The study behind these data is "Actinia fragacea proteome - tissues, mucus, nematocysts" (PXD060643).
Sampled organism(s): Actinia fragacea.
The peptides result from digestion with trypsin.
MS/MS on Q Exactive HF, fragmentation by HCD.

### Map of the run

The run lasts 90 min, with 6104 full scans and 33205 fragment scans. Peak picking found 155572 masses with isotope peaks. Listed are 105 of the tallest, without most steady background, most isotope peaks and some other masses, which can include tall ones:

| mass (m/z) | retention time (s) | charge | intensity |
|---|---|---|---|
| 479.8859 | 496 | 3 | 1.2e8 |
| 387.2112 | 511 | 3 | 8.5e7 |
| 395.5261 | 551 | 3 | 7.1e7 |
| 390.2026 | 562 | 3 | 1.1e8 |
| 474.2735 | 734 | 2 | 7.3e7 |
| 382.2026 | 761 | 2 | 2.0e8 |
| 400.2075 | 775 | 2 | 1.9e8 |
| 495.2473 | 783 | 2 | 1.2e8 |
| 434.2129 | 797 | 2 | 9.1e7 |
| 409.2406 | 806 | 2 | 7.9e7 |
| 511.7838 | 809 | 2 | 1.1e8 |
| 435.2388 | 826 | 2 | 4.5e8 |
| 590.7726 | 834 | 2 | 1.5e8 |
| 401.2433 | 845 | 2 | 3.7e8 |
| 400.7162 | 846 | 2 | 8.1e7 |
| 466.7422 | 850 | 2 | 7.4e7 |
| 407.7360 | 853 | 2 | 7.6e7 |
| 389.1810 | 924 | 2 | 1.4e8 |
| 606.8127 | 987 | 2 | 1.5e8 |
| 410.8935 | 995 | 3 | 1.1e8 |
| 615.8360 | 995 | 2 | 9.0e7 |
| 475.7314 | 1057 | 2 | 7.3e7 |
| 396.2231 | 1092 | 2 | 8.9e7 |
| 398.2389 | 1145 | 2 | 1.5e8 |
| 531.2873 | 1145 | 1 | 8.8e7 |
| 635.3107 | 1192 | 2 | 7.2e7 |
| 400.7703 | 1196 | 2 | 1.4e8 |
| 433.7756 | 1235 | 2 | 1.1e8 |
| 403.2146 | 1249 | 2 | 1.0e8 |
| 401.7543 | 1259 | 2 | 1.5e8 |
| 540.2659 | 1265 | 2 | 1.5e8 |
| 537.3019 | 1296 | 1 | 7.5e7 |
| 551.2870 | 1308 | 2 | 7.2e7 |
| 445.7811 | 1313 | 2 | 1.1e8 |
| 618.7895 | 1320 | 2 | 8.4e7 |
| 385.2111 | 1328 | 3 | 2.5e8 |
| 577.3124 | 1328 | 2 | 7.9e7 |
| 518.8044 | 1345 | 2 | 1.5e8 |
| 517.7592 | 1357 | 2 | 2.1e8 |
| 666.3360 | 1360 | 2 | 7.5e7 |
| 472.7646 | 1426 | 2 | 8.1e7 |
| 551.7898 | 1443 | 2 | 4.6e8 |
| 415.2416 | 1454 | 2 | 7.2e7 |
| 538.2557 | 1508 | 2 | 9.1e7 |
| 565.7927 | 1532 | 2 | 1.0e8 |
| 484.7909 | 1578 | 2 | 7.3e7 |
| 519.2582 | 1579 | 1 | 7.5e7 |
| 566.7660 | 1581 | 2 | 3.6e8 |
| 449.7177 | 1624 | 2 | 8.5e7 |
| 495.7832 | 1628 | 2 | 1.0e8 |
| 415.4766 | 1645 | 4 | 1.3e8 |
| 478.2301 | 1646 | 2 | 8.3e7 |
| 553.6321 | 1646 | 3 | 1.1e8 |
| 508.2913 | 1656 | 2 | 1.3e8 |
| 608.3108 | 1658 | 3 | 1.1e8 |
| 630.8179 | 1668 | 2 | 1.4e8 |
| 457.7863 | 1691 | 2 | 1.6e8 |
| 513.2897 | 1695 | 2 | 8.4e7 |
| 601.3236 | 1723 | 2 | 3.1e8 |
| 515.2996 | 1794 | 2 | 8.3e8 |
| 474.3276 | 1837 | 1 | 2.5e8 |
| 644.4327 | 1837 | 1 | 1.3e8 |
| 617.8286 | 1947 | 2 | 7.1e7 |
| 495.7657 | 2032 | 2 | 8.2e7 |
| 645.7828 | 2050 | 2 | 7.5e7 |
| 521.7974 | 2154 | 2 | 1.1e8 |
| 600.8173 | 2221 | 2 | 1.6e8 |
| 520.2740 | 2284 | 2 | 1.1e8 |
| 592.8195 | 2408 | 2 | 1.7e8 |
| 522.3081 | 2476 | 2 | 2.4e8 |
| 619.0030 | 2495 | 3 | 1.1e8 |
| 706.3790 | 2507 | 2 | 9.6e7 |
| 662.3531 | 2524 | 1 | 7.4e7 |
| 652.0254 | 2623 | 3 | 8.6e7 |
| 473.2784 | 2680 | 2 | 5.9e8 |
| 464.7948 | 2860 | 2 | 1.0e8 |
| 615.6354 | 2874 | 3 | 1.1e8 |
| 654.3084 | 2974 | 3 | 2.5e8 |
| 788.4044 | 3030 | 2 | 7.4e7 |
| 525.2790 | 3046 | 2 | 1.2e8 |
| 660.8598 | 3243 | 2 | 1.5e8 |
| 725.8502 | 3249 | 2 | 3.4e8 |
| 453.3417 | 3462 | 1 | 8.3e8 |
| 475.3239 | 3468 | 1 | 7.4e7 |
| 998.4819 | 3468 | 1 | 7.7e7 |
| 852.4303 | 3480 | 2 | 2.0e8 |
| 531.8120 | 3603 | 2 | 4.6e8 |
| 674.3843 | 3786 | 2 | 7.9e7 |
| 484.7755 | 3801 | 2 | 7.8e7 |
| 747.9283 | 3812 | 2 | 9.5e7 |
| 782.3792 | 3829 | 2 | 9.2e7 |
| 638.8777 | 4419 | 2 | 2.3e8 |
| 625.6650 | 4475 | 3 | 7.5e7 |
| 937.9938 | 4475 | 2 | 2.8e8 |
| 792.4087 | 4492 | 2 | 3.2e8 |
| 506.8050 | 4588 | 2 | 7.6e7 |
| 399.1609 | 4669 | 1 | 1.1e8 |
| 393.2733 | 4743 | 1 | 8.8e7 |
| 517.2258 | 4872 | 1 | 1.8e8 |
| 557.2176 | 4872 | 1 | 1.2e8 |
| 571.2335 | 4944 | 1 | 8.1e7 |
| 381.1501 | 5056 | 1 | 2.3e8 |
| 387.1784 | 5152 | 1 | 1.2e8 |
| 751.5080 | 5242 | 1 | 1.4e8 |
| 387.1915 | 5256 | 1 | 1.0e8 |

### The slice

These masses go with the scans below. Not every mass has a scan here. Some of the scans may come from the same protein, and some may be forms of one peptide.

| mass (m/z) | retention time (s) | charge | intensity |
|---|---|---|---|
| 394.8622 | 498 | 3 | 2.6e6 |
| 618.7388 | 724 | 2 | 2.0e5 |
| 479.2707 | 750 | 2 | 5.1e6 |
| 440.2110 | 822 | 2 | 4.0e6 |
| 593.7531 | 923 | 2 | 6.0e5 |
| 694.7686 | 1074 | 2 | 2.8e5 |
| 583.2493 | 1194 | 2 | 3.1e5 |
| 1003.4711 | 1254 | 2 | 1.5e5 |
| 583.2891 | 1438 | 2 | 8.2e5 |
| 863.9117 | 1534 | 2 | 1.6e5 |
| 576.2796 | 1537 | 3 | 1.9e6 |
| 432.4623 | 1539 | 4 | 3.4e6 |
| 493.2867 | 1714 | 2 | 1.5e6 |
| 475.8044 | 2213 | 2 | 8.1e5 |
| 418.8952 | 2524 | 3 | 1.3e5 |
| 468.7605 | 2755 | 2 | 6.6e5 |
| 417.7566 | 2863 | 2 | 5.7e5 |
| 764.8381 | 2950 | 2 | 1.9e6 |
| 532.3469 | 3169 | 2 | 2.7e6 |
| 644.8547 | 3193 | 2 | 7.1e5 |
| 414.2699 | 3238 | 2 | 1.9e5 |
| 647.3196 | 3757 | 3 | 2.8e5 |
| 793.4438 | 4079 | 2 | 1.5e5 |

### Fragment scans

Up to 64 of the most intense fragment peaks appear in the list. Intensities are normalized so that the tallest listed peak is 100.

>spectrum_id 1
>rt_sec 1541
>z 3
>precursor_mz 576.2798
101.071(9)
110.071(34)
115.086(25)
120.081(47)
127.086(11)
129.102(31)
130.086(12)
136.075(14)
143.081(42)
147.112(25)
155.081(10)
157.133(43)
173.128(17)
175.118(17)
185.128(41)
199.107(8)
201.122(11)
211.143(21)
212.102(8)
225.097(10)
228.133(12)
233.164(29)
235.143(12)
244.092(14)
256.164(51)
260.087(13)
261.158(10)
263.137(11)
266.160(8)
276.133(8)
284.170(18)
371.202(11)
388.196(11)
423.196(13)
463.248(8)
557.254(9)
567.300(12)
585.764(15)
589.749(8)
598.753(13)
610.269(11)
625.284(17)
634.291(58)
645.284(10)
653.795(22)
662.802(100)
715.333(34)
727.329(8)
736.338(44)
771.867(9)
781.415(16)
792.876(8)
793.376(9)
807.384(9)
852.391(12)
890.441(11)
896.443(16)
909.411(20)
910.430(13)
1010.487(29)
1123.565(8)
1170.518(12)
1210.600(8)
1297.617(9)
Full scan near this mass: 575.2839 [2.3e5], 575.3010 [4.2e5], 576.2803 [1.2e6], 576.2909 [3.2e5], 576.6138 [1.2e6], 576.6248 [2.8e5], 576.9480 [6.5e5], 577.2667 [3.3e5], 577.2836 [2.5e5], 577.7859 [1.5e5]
Assignments: y14++ 662.802, y13++ 634.291, b3+ 256.164, imm(F) 120.081, y15++ 736.338, AL-CO internal 157.133, b2+ 143.081, AL internal 185.128, imm(H) 110.071, y7+ 715.333, y1-H2O+ 129.102, LF-CO internal 233.164, y1+ 147.112, a2+ 115.086, y14-H2O++ 653.795, y9+ 909.411, y2+ 284.170, y13-H2O++ 625.284, y12++ 585.764, y1-NH3+ 130.086, y12+ 1170.518, y8+ 852.391, GP-CO internal 127.086, y3+ 371.202, LF internal 261.158, SH internal 225.097, GP internal 155.081, y11++ 557.254, y16++ iso1 793.376, y16++ 792.876, GPG internal 212.102, y15-H2O++ 727.329, y2-H2O+ 266.160
Peptide call: AALFGPGGFGHGGTESHK (99%)
From: Cysteine-rich protein 2-like (LOC116297631, A0A6P8I2K4, Actinia tenebrosa)

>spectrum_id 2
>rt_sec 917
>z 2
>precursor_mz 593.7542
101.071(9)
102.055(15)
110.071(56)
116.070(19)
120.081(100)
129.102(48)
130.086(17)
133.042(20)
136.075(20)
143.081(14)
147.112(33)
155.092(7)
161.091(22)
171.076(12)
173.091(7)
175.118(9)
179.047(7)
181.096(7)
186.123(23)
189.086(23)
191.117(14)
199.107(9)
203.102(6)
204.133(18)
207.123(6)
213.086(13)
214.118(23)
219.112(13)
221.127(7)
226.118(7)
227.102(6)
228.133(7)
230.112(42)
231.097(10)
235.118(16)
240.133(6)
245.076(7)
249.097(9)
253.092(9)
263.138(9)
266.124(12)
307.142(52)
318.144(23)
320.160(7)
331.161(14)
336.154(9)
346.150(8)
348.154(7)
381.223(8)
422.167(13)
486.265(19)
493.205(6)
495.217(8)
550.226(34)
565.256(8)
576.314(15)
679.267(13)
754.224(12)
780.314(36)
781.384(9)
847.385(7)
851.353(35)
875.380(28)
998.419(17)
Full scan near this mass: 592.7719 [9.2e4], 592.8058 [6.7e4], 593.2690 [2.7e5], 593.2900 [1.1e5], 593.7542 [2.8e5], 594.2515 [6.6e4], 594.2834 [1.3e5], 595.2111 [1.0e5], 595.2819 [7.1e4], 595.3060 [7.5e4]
Assignments: imm(F) 120.081, y2+ 307.142, y1-H2O+ 129.102, y7+ 780.314, y8+ 851.353, y5+ 550.226, y1+ 147.112, b2+ 189.086, b3-H2O+ 318.144, a2+ 161.091, imm(C(cam)) 133.042, y1-NH3+ 130.086, y9+ 998.419, imm(E) 102.055, FA-CO internal 191.117, FA internal 219.112, y6+ 679.267, y3+ 422.167, TE-H2O internal 213.086, b2-H2O+ 171.076, TE internal 231.097, b3+ 336.154, AT internal 173.091, TFA internal 320.160, TE-CO internal 203.102, y4+ 493.205
Peptide call: STFATEGADC[Carbamidomethyl]K (99%)
From: ES1 protein homolog, mitochondrial-like (LOC116292009, A0A6P8HR42, Actinia tenebrosa)

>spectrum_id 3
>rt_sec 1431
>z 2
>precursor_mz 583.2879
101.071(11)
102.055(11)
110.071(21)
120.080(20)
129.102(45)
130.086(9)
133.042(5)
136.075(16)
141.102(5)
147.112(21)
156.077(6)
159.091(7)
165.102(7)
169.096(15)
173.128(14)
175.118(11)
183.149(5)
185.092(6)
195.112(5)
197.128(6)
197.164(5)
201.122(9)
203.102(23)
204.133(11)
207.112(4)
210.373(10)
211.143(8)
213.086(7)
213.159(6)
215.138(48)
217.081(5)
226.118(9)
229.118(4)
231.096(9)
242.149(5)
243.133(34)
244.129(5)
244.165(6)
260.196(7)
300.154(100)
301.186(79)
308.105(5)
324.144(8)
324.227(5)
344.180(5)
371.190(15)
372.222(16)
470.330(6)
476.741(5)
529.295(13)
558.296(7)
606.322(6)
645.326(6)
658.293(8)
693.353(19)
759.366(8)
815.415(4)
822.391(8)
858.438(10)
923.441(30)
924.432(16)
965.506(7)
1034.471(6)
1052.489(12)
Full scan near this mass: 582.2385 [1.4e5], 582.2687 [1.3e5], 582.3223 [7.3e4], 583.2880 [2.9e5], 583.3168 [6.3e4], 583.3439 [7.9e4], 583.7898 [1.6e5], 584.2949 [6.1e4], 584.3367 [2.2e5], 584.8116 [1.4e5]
Assignments: y3+ 301.186, a2+ 215.138, y1-H2O+ 129.102, b2+ 243.133, y9+ 923.441, y1+ 147.112, imm(F) 120.080, y7+ 693.353, y4+ 372.222, y10+ 1052.489, y2+ 204.133, imm(E) 102.055, y1-NH3+ 130.086, APG internal 226.118, y8+ 822.391, y6+ 606.322, y10-H2O+ 1034.471, b3+ 344.180
Peptide call: IETESSFAPGK (99%)
From: Aminopeptidase (LOC116303099, A0A6P8IPN2, Actinia tenebrosa)

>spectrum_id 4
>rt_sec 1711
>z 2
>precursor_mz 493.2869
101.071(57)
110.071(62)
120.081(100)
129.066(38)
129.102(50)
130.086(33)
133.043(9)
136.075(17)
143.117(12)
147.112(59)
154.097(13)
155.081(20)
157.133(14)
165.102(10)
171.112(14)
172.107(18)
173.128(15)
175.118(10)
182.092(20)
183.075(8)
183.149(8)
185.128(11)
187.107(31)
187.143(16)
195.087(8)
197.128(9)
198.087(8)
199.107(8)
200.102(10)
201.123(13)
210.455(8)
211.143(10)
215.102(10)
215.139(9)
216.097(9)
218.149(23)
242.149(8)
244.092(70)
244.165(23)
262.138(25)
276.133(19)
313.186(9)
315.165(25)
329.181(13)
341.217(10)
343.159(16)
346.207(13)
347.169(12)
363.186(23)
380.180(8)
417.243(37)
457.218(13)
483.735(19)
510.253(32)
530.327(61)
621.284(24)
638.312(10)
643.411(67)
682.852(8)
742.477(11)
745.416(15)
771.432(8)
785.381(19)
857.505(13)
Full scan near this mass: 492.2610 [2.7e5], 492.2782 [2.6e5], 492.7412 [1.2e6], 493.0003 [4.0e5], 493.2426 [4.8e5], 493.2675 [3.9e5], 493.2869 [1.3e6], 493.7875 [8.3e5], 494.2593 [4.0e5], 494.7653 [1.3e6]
Assignments: b3+ 244.092, y6+ 643.411, y5+ 530.327, y1+ 147.112, a2+ 101.071, y1-H2O+ 129.102, b2+ 129.066, y4+ 417.243, y1-NH3+ 130.086, a4+ 315.165, y2+ 218.149, b4+ 343.159, y2-NH3+ 201.123, y3-NH3+ 329.181, y3+ 346.207, y8+ 857.505, y7+ 742.477, LAQ internal 313.186, a3+ 216.097
Peptide call: GADVILAQAK (99%)
From: hydroxymethylbilane synthase (LOC116295972, A0A6P8HTS0, Actinia tenebrosa)

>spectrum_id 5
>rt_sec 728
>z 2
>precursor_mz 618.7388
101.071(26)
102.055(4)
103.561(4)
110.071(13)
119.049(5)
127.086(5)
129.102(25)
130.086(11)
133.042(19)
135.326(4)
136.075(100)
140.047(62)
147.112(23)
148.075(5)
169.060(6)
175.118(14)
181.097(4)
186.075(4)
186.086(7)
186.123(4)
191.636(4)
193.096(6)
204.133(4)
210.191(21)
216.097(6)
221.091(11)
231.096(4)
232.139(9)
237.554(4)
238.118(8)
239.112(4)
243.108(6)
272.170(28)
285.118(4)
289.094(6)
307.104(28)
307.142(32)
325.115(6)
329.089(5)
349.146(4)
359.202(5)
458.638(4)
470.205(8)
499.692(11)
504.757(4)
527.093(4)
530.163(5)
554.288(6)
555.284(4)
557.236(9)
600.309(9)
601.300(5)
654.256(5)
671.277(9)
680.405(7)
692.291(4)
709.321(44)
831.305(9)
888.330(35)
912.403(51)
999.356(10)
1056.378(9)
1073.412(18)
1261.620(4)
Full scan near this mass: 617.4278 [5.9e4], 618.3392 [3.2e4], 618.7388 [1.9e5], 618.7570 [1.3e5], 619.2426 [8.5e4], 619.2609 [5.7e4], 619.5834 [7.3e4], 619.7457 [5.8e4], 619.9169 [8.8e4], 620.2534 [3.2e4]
Assignments: imm(Y) 136.075, y7+ 888.330, y2+ 307.142, imm(Q) 101.071, y1-H2O+ 129.102, y1+ 147.112, imm(C(cam)) 133.042, y9+ 1073.412, y1-NH3+ 130.086, b2+ 221.091, y8-H2O++ 499.692, y8-NH3+ 999.356, y4+ 557.236, y6+ 831.305, y9-NH3+ 1056.378, y5+ 671.277, y3+ 470.205, GQG internal 243.108, a2+ 193.096, y5-NH3+ 654.256, b3+ 349.146
Peptide call: YGQGC[Carbamidomethyl]NSYC[Carbamidomethyl]K (99%)
From: Fibropellin-1-like isoform X1 (LOC116303155, A0A6P8IN81, Actinia tenebrosa)

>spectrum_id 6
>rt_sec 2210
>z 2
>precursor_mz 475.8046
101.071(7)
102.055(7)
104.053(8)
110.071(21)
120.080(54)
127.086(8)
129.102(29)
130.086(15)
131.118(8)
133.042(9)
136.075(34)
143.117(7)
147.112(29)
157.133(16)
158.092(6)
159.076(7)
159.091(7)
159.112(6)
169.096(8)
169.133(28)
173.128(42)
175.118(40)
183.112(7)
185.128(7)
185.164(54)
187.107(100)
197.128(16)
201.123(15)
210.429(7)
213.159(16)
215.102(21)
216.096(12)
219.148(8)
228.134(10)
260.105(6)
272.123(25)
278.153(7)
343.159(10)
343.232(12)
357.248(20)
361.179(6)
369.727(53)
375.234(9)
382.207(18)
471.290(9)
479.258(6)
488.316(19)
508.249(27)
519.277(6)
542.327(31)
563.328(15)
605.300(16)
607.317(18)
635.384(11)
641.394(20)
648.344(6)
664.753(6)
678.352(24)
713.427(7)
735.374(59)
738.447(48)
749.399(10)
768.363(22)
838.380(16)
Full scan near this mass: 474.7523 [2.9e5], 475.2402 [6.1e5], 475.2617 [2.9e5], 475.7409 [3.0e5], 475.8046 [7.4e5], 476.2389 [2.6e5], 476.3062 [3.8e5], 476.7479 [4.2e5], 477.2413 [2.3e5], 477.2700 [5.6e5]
Assignments: a2+ 185.164, y7++ 369.727, y7+ 738.447, y5+ 542.327, y1+ 147.112, y1-H2O+ 129.102, y6+ 641.394, y3+ 357.248, PVAN internal 382.207, b2+ 213.159, y1-NH3+ 130.086, y4+ 471.290, PVANP internal 479.258
Peptide call: VIPVANPLK (99%)
From: Integrin alpha-6-like isoform X1 (LOC116297962, A0A6P8IBG7, Actinia tenebrosa)

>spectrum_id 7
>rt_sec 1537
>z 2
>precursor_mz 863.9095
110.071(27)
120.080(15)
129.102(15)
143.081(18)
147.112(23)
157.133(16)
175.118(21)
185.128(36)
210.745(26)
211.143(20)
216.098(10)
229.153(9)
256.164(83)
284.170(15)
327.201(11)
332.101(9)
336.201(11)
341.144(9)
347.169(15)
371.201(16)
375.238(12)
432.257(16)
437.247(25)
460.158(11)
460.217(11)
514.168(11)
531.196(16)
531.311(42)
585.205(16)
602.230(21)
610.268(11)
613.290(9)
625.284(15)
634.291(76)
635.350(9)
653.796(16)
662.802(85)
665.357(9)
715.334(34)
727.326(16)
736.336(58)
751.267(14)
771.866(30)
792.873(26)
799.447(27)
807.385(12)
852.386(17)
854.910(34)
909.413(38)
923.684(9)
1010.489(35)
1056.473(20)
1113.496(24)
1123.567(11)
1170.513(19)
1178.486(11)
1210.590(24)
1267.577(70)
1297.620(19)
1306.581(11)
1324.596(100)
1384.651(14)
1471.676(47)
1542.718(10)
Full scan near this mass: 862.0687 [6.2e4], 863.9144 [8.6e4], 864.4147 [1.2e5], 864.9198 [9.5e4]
The same neutral mass as scan 1, in a different charge state and at about the same time. Shared peaks include that scan's y7+, y8+, y9+, y12+, y13++, y14++, y15++ and y16++.
Assignments: y14+ 1324.596, y14++ 662.802, b3+ 256.164, y13++ 634.291, y13+ 1267.577, y15++ 736.336, y15+ 1471.676, y9+ 909.413, AL internal 185.128, y7+ 715.334, precursor-H2O++ 854.910, imm(H) 110.071, y16++ 792.873, y11+ 1113.496, y1+ 147.112, y10+ 1056.473, y12+ 1170.513, b2+ 143.081, y8+ 852.386, y15-H2O++ 727.326, AL-CO internal 157.133, y14-H2O++ 653.796, y3+ 371.201, y1-H2O+ 129.102, imm(F) 120.080, y2+ 284.170, y13-H2O++ 625.284, y14-H2O+ 1306.581, GGT internal 216.098
Peptide call: AALFGPGGFGHGGTESHK (90%)
From: Cysteine-rich protein 2-like (LOC116297631, A0A6P8I2K4, Actinia tenebrosa)

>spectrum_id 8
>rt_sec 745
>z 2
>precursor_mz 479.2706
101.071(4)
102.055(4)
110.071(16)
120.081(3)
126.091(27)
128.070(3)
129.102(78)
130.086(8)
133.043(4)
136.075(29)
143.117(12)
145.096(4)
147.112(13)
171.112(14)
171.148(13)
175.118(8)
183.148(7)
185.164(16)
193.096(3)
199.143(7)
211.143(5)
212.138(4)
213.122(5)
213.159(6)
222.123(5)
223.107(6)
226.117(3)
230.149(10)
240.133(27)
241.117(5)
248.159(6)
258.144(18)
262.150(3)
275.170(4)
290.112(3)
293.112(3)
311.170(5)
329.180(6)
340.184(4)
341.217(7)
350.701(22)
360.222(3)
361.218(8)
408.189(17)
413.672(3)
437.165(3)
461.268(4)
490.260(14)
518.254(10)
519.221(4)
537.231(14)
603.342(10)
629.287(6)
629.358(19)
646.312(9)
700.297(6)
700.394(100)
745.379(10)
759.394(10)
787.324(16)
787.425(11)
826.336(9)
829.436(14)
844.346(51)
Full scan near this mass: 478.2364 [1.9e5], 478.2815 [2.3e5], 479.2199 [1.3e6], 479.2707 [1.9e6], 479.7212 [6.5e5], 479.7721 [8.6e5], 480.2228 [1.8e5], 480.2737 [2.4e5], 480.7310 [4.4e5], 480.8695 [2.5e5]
Assignments: y6+ 700.394, y1-H2O+ 129.102, b2-H2O+ 240.133, y6++ 350.701, y5+ 629.358, b2+ 258.144, y7+ 829.436, y1+ 147.112, a2+ 230.149, y1-NH3+ 130.086, b3+ 329.180, b2-NH3+ 241.117, b3-H2O+ 311.170, imm(E) 102.055, imm(Q) 101.071
Peptide call: KEAEKQPK (40%)
From: Mediator of RNA polymerase II transcription subunit 14 (LOC116287918, A0A6P8HD62, Actinia tenebrosa), if the peptide is right

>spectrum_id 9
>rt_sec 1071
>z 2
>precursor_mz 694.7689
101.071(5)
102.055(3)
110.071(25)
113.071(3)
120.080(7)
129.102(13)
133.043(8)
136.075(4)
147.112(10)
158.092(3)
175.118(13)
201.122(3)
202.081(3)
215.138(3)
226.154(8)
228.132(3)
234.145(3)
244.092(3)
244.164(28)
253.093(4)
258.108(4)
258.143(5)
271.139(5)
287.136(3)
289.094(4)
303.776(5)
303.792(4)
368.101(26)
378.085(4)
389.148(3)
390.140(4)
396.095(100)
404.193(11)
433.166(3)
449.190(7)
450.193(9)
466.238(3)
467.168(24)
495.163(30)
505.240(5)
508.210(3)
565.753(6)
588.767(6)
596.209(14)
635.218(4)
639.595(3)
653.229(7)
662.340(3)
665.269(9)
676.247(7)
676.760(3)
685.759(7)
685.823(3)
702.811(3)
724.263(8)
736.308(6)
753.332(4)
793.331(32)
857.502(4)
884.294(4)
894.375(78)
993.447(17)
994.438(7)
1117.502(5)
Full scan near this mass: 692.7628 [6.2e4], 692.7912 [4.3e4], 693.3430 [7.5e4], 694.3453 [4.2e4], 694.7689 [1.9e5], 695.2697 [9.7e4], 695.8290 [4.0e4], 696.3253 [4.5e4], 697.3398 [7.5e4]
Assignments: b3+ 396.095, y8+ 894.375, y7+ 793.331, b4+ 495.163, y2+ 244.164, a3+ 368.101, imm(H) 110.071, a4+ 467.168, y9+ 993.447, b5+ 596.209, y1-H2O+ 129.102, y3+ 404.193, y1+ 147.112, y5+ 665.269, imm(C(cam)) 133.043, b7+ 724.263, y2-H2O+ 226.154, precursor-H2O++ 685.759, b6+ 653.229, y6+ 736.308, y10++ 565.753, VTG internal 258.143, y4+ 505.240, b6-H2O+ 635.218, DH internal 253.093, b8+ 884.294, TGAC[Carbamidomethyl] internal 390.140, GAC[Carbamidomethyl] internal 289.094, b3-H2O+ 378.085, VT internal 201.122
Peptide call: C[Pyro-carbamidomethyl]DHVTGAC[Carbamidomethyl]TC[Carbamidomethyl]PK (75%)
From: Fibropellin-1-like isoform X1 (LOC116303155, A0A6P8IN81, Actinia tenebrosa), if the peptide is right

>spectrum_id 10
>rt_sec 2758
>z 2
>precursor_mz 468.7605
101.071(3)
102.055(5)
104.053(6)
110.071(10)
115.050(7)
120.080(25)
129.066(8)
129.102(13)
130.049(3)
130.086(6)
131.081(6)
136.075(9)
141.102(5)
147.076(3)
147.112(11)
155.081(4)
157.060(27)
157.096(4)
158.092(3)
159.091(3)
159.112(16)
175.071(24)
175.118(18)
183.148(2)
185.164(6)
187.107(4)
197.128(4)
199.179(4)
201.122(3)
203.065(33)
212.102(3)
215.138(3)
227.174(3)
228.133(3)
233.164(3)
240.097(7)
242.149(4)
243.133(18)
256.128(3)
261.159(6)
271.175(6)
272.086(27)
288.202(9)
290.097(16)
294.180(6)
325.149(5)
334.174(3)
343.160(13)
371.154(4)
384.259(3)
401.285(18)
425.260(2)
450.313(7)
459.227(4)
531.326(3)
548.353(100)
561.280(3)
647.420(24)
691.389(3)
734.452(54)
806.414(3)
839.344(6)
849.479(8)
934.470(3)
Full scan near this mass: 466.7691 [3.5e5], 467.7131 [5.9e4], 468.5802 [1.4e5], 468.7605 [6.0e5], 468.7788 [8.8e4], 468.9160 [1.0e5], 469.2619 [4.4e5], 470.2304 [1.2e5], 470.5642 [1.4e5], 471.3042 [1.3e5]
Assignments: y4+ 548.353, y6+ 734.452, b2+ 203.065, b3-H2O+ 272.086, imm(F) 120.080, a2+ 175.071, y5+ 647.420, y3+ 401.285, y1+ 175.118, b3+ 290.097, SV-CO internal 159.112, y2+ 288.202, y7+ 849.479, FL internal 261.159, y2-NH3+ 271.175, b4-H2O+ 371.154, LL-CO internal 199.179, SV internal 187.107, y1-NH3+ 158.092, SVF internal 334.174, LL internal 227.174, y4-NH3+ 531.326, FL-CO internal 233.164, y3-NH3+ 384.259
Peptide call: SDSVFLLR (99%)
From: Integrin alpha-6-like isoform X1 (LOC116297962, A0A6P8IBG7, Actinia tenebrosa)

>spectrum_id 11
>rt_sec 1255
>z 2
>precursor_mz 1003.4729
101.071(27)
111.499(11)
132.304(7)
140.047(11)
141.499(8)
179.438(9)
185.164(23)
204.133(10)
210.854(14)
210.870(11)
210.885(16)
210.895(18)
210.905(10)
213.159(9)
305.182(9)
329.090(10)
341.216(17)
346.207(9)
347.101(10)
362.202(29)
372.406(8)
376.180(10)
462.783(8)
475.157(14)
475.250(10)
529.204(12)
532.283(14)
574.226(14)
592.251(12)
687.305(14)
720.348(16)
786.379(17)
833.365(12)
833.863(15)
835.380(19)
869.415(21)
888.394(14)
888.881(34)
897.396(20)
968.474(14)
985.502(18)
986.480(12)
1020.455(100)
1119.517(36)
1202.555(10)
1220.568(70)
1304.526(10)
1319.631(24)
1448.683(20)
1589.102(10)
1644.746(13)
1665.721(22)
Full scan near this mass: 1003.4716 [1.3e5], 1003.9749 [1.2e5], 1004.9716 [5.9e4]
Assignments: y10+ 1020.455, y12+ 1220.568, y11+ 1119.517, y17-NH3++ 888.881, y4+ 362.202, imm(Q) 101.071, y13+ 1319.631, a2+ 185.164, y16+ 1665.721, b8-H2O+ 869.415, y14+ 1448.683, y17++ 897.396, y8+ 835.380, b3+ 341.216, b7+ 786.379, y7+ 720.348, y16++ iso1 833.863, b6+ 687.305, y17-H2O++ 888.394, b9-H2O+ 968.474, QGC[Carbamidomethyl]E internal 475.157, b15+ 1644.746, b9+ 986.480, y6+ 592.251, y16++ 833.365, GC[Carbamidomethyl]E internal 347.101, y2+ 204.133, GC[Carbamidomethyl]E-H2O internal 329.090, y12-H2O+ 1202.555, b2+ 213.159, y3+ 305.182
Peptide call: VIQGC[Carbamidomethyl]EVTVGQDKDDGTGK (99%)
From: ES1 protein homolog, mitochondrial-like (LOC116292009, A0A6P8HR42, Actinia tenebrosa)

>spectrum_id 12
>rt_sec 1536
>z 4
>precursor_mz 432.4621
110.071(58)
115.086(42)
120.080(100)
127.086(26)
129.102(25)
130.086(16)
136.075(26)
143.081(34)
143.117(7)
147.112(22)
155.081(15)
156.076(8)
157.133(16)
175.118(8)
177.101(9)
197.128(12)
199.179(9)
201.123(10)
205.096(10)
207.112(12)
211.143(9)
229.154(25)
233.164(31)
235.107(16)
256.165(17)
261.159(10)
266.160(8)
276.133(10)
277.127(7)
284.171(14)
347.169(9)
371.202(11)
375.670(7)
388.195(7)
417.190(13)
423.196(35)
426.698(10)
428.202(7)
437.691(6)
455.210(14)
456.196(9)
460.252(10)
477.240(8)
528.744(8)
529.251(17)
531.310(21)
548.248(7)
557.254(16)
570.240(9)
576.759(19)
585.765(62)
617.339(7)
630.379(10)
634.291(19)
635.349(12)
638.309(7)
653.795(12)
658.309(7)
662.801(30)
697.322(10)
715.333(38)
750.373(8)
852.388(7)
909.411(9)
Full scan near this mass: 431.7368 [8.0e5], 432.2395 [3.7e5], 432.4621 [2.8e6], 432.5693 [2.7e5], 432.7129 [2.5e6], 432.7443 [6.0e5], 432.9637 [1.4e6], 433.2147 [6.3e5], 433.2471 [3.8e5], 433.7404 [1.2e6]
The same neutral mass as scan 1, at another charge and at about the same time. Recurring here: scan 1's y3+, y7+, y8+, y9+, y11++, y12++, y13++ and y14++.
Assignments: imm(F) 120.080, y12++ 585.765, imm(H) 110.071, a2+ 115.086, y7+ 715.333, y13+++ 423.196, b2+ 143.081, LF-CO internal 233.164, y14++ 662.801, GP-CO internal 127.086, y1-H2O+ 129.102, y1+ 147.112, y13++ 634.291, y12-H2O++ 576.759, b3+ 256.165, y11++ 557.254, y1-NH3+ 130.086, GP internal 155.081, y2+ 284.171, y9++ 455.210, y14-H2O++ 653.795, y3+ 371.202, FG internal 205.096, y7-H2O+ 697.322, b5+ 460.252, y8++ 426.698, LF internal 261.159, y9+ 909.411, y3-H2O++ 177.101, y10++ 528.744, y2-H2O+ 266.160, precursor-NH3++++ 428.202, y8+ 852.388, y11-H2O++ 548.248, y6+ 658.309
Peptide call: AALFGPGGFGHGGTESHK (99%)
From: Cysteine-rich protein 2-like (LOC116297631, A0A6P8I2K4, Actinia tenebrosa)

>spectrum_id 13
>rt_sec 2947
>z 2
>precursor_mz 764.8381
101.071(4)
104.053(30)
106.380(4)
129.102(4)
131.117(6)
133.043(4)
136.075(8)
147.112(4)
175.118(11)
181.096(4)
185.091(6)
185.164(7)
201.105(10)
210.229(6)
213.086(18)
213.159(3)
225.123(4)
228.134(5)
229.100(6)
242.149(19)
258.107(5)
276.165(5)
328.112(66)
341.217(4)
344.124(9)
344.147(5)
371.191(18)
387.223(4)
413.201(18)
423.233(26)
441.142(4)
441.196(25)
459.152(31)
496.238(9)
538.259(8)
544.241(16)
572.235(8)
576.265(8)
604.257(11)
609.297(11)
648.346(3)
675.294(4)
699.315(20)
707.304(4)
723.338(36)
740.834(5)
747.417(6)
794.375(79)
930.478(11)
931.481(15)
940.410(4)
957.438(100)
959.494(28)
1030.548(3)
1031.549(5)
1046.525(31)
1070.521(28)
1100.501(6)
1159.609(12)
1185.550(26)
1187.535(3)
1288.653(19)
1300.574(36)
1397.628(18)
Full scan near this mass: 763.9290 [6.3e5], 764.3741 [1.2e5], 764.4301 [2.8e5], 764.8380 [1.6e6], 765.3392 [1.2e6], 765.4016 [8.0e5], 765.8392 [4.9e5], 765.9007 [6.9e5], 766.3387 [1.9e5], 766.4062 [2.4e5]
Assignments: none made
Peptide call: unidentified

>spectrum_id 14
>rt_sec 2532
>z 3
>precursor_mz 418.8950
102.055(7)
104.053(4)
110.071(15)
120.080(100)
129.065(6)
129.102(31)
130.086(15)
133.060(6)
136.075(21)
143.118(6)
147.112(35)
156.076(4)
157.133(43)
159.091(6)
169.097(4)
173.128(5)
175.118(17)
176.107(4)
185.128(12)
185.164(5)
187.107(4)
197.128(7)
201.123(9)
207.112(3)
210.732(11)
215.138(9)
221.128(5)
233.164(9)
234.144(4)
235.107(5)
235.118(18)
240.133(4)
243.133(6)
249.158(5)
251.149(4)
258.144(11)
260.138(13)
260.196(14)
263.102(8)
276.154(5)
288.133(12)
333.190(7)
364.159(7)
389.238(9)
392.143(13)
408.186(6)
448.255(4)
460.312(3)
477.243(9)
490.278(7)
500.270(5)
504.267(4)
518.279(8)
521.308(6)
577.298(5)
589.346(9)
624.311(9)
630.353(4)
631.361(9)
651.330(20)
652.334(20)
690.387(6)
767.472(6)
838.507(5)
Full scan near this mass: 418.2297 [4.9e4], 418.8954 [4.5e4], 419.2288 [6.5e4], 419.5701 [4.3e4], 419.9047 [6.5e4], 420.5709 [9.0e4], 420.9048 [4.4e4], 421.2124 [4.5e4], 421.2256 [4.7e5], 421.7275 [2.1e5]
Assignments: imm(F) 120.080, y1+ 147.112, y1-H2O+ 129.102, b2+ 235.118, y1-NH3+ 130.086, imm(H) 110.071, y2-H2O+ 258.144, y5+ 631.361, y3+ 389.238, b5+ 624.311, b4+ 477.243, y4+ 518.279, b3+ 364.159, imm(E) 102.055, y4-H2O+ 500.270, y2+ 276.154
Peptide call: PHELFLELEK (99%)
From: Uncharacterized protein LOC116288602 (LOC116288602, A0A6P8HF94, Actinia tenebrosa)

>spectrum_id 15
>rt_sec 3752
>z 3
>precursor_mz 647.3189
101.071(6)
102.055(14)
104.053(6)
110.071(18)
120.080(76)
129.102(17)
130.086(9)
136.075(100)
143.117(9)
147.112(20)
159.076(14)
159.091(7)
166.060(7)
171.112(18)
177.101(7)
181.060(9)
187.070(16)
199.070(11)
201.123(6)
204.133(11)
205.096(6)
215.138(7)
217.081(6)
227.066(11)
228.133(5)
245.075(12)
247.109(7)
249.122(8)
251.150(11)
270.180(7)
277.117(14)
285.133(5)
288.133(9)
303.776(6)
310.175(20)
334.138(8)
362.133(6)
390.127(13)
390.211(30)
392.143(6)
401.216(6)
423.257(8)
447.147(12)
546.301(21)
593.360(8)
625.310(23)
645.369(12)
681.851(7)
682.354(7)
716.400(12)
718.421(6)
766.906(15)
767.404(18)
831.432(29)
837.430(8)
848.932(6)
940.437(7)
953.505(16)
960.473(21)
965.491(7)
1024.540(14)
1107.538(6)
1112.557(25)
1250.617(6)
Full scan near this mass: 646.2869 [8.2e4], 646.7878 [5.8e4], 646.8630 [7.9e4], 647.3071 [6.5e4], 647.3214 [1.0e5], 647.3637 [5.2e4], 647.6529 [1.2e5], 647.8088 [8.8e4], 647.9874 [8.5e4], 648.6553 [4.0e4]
Assignments: imm(Y) 136.075, imm(F) 120.080, y9+ 1112.557, y10++ 625.310, y2+ 310.175, y1+ 147.112, imm(H) 110.071, GL internal 171.112, y13++ iso1 767.404, y1-H2O+ 129.102, y13++ 766.906, a1+ 102.055, b3-H2O+ 390.127, b4-H2O+ 447.147, b2+ 245.075, b2-H2O+ 227.066, IH internal 251.150, y1-NH3+ 130.086, GL-CO internal 143.117, y5+ 593.360, y3+ 423.257, y7+ 837.430, y11++ iso1 682.354, y8+ 965.491, y11++ 681.851, imm(Q) 101.071, a2+ 217.081, HF internal 285.133
Peptide call: EDYGLIHFQEDGLLYK (99%)
From: Aminopeptidase (LOC116303099, A0A6P8IPN2, Actinia tenebrosa)

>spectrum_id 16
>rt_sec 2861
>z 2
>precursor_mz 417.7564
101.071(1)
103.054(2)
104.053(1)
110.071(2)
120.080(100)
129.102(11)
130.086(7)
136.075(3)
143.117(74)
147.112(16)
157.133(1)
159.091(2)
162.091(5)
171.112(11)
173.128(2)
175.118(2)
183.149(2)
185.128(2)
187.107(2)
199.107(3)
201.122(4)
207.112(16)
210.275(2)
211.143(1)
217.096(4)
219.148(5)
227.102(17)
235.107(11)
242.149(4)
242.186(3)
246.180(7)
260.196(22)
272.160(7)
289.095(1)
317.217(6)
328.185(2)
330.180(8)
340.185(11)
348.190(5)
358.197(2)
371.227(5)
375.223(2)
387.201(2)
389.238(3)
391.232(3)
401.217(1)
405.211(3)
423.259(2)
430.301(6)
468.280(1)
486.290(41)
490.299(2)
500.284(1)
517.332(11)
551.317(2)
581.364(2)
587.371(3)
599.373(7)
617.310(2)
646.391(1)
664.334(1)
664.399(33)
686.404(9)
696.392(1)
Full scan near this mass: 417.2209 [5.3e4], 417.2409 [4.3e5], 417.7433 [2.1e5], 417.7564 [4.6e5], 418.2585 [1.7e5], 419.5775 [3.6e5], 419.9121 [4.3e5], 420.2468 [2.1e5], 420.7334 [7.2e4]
Assignments: imm(F) 120.080, a2+ 143.117, y6+ 664.399, FS-CO internal 207.112, y1+ 147.112, b2+ 171.112, y5+ 517.332, y1-H2O+ 129.102, FS internal 235.107, IFS-H2O internal 330.180, y1-NH3+ 130.086, SLA internal 272.160, y2+ 246.180, y3+ 317.217, y4+ 430.301, IFS internal 348.190, SLAV internal 371.227, SL internal 201.122, FS-H2O internal 217.096, b4+ 405.211, SL-CO internal 173.128, b4-H2O+ 387.201, LA internal 185.128, y6-H2O+ 646.391, LA-CO internal 157.133, b5-H2O+ 500.284
Peptide call: GIFSLAVK (99%)
From: Glycolipid transfer protein-like (LOC116305754, A0A6P8IWT3, Actinia tenebrosa)

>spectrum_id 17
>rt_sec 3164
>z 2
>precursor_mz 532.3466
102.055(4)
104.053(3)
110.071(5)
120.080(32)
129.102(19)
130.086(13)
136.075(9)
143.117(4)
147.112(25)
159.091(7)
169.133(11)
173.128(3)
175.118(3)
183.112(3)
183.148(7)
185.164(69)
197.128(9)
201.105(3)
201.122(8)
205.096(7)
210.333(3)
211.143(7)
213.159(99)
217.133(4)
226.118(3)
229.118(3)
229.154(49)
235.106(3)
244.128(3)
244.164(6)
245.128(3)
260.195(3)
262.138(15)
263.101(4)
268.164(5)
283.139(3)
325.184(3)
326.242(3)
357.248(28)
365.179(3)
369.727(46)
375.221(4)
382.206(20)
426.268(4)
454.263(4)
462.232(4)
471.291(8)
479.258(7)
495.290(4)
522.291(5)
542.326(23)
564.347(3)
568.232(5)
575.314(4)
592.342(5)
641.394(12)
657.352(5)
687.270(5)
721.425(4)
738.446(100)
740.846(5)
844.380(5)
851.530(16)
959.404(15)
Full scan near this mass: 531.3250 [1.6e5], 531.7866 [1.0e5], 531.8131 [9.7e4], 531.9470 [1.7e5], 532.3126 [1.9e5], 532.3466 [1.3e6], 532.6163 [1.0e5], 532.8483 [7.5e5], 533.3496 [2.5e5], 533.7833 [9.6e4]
Against scan 6, the neutral mass is about 113.08 Da heavier. Recurring here: scan 6's y1+, y3+, y4+, y5+, y6+, y7+ and y7++. Shifted by that mass: that scan's b2+ to 326.242 (b3+ here).
Assignments: y7+ 738.446, b2+ 213.159, a2+ 185.164, y7++ 369.727, y3+ 357.248, y1+ 147.112, y5+ 542.326, PVAN internal 382.206, y1-H2O+ 129.102, y8+ 851.530, y1-NH3+ 130.086, y6+ 641.394, PV-CO internal 169.133, PV internal 197.128, y4+ 471.291, IP-CO internal 183.148, PVANP internal 479.258, IP internal 211.143, PVANPL internal 592.342, PVA internal 268.164, y7-NH3+ 721.425, y4-NH3+ 454.263, y8++ 426.268, y2+ 260.195, b3+ 326.242, ANP internal 283.139, NPL internal 325.184
Peptide call: LVIPVANPLK (99%)
From: Integrin alpha-6-like isoform X1 (LOC116297962, A0A6P8IBG7, Actinia tenebrosa)

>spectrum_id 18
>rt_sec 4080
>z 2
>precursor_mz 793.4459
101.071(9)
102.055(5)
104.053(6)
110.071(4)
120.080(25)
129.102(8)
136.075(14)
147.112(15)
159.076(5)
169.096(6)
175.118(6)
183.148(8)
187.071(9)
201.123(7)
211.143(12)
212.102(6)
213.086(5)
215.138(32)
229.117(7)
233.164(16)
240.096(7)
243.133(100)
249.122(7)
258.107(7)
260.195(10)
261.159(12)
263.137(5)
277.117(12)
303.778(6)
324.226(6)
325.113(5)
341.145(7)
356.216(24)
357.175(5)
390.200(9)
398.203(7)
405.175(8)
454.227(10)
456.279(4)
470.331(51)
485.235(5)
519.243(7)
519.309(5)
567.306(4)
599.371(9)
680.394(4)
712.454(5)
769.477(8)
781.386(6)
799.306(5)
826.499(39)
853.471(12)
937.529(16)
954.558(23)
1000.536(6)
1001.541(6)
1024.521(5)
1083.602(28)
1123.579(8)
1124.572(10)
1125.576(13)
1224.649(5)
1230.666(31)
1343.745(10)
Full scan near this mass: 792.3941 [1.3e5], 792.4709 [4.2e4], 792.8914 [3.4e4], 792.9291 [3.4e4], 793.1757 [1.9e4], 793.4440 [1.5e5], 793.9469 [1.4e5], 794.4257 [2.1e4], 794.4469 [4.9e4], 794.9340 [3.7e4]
Assignments: b2+ 243.133, y4+ 470.331, y8+ 826.499, a2+ 215.138, y11+ 1230.666, y10+ 1083.602, imm(F) 120.080, b3+ 356.216, y9+ 954.558, y9-NH3+ 937.529, IF-CO internal 233.164, y1+ 147.112, IF internal 261.159, FE internal 277.117, PL internal 211.143, y12+ 1343.745, y2+ 260.195, EIF internal 390.200, y5+ 599.371, imm(Q) 101.071, y1-H2O+ 129.102, PL-CO internal 183.148, FEQ internal 405.175, y7+ 769.477, EQ internal 258.107, FE-CO internal 249.122, EIFE internal 519.243, EQ-H2O internal 240.096, PLI internal 324.226, y6+ 712.454, GGLE internal 357.175, imm(E) 102.055
Peptide call: IEIFEQGGLEPLIK (99%)
From: Armadillo repeat-containing protein 3-like (LOC116299264, A0A6P8I5D1, Actinia tenebrosa)

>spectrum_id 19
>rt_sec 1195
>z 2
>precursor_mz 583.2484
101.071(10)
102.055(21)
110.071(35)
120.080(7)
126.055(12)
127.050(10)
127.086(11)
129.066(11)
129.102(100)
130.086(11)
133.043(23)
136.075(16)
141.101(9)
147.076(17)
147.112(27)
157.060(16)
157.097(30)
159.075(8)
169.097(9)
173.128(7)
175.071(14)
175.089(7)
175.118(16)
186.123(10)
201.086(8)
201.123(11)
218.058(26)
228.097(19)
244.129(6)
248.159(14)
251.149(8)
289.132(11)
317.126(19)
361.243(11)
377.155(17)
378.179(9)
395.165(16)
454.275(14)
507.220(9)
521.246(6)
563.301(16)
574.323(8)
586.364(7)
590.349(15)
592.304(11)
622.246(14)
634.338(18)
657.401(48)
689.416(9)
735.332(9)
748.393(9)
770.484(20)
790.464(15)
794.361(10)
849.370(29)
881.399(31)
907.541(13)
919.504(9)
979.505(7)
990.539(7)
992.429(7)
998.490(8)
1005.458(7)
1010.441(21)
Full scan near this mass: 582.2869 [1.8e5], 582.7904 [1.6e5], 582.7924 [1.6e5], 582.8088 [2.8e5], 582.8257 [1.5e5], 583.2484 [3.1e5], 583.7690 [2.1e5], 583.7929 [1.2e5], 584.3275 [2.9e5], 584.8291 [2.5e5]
Assignments: y1-H2O+ 129.102, y7+ 849.370, y1+ 147.112, b2+ 218.058, a1+ 133.043, imm(E) 102.055, b3+ 317.126, y5+ 622.246, y1-NH3+ 130.086, y2-NH3+ 201.123, a3+ 289.132, y3+ 378.179, y4+ 507.220, y6+ 735.332, y9+ 1005.458
Peptide call: C[Carbamidomethyl]GVNIDEC[Carbamidomethyl]AK (99%)
From: Fibropellin-1-like isoform X1 (LOC116303155, A0A6P8IN81, Actinia tenebrosa)

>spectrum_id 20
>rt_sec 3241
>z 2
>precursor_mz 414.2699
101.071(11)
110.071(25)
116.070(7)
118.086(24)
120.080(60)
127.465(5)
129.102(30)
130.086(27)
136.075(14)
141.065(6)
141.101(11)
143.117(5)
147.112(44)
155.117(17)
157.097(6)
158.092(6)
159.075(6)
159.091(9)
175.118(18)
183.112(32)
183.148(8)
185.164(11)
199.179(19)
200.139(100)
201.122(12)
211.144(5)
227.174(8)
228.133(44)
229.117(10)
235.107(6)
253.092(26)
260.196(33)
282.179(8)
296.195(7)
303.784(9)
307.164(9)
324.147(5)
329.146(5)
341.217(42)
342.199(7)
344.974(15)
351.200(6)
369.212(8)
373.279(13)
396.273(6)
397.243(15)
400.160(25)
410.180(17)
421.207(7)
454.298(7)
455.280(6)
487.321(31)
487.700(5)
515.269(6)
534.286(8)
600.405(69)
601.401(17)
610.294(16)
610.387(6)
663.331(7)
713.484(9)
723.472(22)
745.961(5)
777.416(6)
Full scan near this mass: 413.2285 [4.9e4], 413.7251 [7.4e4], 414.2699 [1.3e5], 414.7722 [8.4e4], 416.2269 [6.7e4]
Assignments: a2+ 200.139, y5+ 600.405, y1+ 147.112, b2+ 228.133, b3+ 341.217, y2+ 260.196, y4+ 487.321, y1-H2O+ 129.102, y1-NH3+ 130.086, y3+ 373.279, y6+ 713.484, LLNL internal 454.298
Peptide call: NLLNLLK (99%)
From: Integrin alpha-6-like isoform X1 (LOC116297962, A0A6P8IBG7, Actinia tenebrosa)

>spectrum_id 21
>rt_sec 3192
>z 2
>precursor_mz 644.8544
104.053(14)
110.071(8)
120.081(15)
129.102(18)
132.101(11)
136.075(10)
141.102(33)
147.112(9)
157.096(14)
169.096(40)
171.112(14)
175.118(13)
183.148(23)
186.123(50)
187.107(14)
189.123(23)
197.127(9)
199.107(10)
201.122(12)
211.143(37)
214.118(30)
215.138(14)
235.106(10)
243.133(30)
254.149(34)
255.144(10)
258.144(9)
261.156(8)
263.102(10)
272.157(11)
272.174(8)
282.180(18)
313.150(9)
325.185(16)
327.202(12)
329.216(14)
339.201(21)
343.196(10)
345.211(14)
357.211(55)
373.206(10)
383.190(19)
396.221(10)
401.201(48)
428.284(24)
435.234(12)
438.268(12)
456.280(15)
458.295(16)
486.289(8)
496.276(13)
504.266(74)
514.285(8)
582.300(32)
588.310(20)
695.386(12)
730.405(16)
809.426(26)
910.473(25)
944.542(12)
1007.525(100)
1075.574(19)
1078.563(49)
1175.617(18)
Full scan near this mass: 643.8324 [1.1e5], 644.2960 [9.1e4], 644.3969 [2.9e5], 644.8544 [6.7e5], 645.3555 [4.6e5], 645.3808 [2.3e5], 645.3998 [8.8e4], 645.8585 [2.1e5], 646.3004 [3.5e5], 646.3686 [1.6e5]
Assignments: y8+ 1007.525, y8++ 504.266, y9+ 1078.563, b2+ 211.143, y4+ 582.300, y6+ 809.426, y7+ 910.473, a2+ 183.148, y10++ 588.310, y10+ 1175.617, b3+ 282.180, imm(F) 120.081, y1+ 175.118, y3+ 435.234, y5+ 695.386, y2-NH3+ 255.144, imm(Y) 136.075, PTN internal 313.150
Peptide call: IPAPTNIFYPR (99%)
From: Polyamine oxidase 1-like (LOC116306661, A0A6P8J550, Actinia tenebrosa)

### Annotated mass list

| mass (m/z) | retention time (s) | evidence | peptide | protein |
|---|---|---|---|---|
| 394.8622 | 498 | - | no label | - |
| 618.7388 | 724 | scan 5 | YGQGC[Carbamidomethyl]NSYC[Carbamidomethyl]K | Fibropellin-1-like isoform X1 (A0A6P8IN81) |
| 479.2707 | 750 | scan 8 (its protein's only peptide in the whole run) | KEAEKQPK (only a guess) | Mediator of RNA polymerase II transcription subunit 14 (A0A6P8HD62), if the peptide is right (rests on one peptide) |
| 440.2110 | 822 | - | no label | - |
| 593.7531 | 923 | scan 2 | STFATEGADC[Carbamidomethyl]K | ES1 protein homolog, mitochondrial-like (A0A6P8HR42) |
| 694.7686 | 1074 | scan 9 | C[Pyro-carbamidomethyl]DHVTGAC[Carbamidomethyl]TC[Carbamidomethyl]PK (uncertain) | Fibropellin-1-like isoform X1 (A0A6P8IN81), if the peptide is right |
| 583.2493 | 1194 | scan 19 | C[Carbamidomethyl]GVNIDEC[Carbamidomethyl]AK | Fibropellin-1-like isoform X1 (A0A6P8IN81) |
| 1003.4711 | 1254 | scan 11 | VIQGC[Carbamidomethyl]EVTVGQDKDDGTGK | ES1 protein homolog, mitochondrial-like (A0A6P8HR42) |
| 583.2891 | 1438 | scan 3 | IETESSFAPGK | Aminopeptidase (A0A6P8IPN2) |
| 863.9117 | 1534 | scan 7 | AALFGPGGFGHGGTESHK | Cysteine-rich protein 2-like (A0A6P8I2K4) |
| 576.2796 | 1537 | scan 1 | AALFGPGGFGHGGTESHK | Cysteine-rich protein 2-like (A0A6P8I2K4) |
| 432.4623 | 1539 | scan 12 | AALFGPGGFGHGGTESHK | Cysteine-rich protein 2-like (A0A6P8I2K4) |
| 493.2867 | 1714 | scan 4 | GADVILAQAK | hydroxymethylbilane synthase (A0A6P8HTS0) |
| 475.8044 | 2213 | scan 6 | VIPVANPLK | Integrin alpha-6-like isoform X1 (A0A6P8IBG7) |
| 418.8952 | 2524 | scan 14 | PHELFLELEK | Uncharacterized protein LOC116288602 (A0A6P8HF94) |
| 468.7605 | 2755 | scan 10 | SDSVFLLR | Integrin alpha-6-like isoform X1 (A0A6P8IBG7) |
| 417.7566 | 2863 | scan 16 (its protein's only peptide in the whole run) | GIFSLAVK | Glycolipid transfer protein-like (A0A6P8IWT3) (rests on one peptide) |
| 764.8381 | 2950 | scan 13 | no label | - |
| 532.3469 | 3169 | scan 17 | LVIPVANPLK | Integrin alpha-6-like isoform X1 (A0A6P8IBG7) |
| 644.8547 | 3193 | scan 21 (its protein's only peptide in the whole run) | IPAPTNIFYPR | Polyamine oxidase 1-like (A0A6P8J550) (rests on one peptide) |
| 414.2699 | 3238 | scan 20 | NLLNLLK | Integrin alpha-6-like isoform X1 (A0A6P8IBG7) |
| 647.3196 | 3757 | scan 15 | EDYGLIHFQEDGLLYK | Aminopeptidase (A0A6P8IPN2) |
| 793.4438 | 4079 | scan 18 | IEIFEQGGLEPLIK | Armadillo repeat-containing protein 3-like (A0A6P8I5D1) |

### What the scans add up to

- Scans 2 and 11: 2 peptides of ES1 protein homolog, mitochondrial-like (LOC116292009, A0A6P8HR42, Actinia tenebrosa). These scans cover residues 126-136 and 168-186 of its 250 residues.
- Scans 3 and 15: 2 peptides of Aminopeptidase (LOC116303099, A0A6P8IPN2, Actinia tenebrosa). These scans cover residues 178-188 and 363-378 of its 778 residues.
- Scans 5 and 19: 2 peptides of Fibropellin-1-like isoform X1 (LOC116303155, A0A6P8IN81, Actinia tenebrosa). These scans cover residues 347-356 and 551-560 of its 611 residues. Scan 9 may belong here too.
- Scans 6, 10, 17 and 20: 4 peptides of Integrin alpha-6-like isoform X1 (LOC116297962, A0A6P8IBG7, Actinia tenebrosa). These scans cover residues 479-486, 744-753 and 898-904 of its 1100 residues.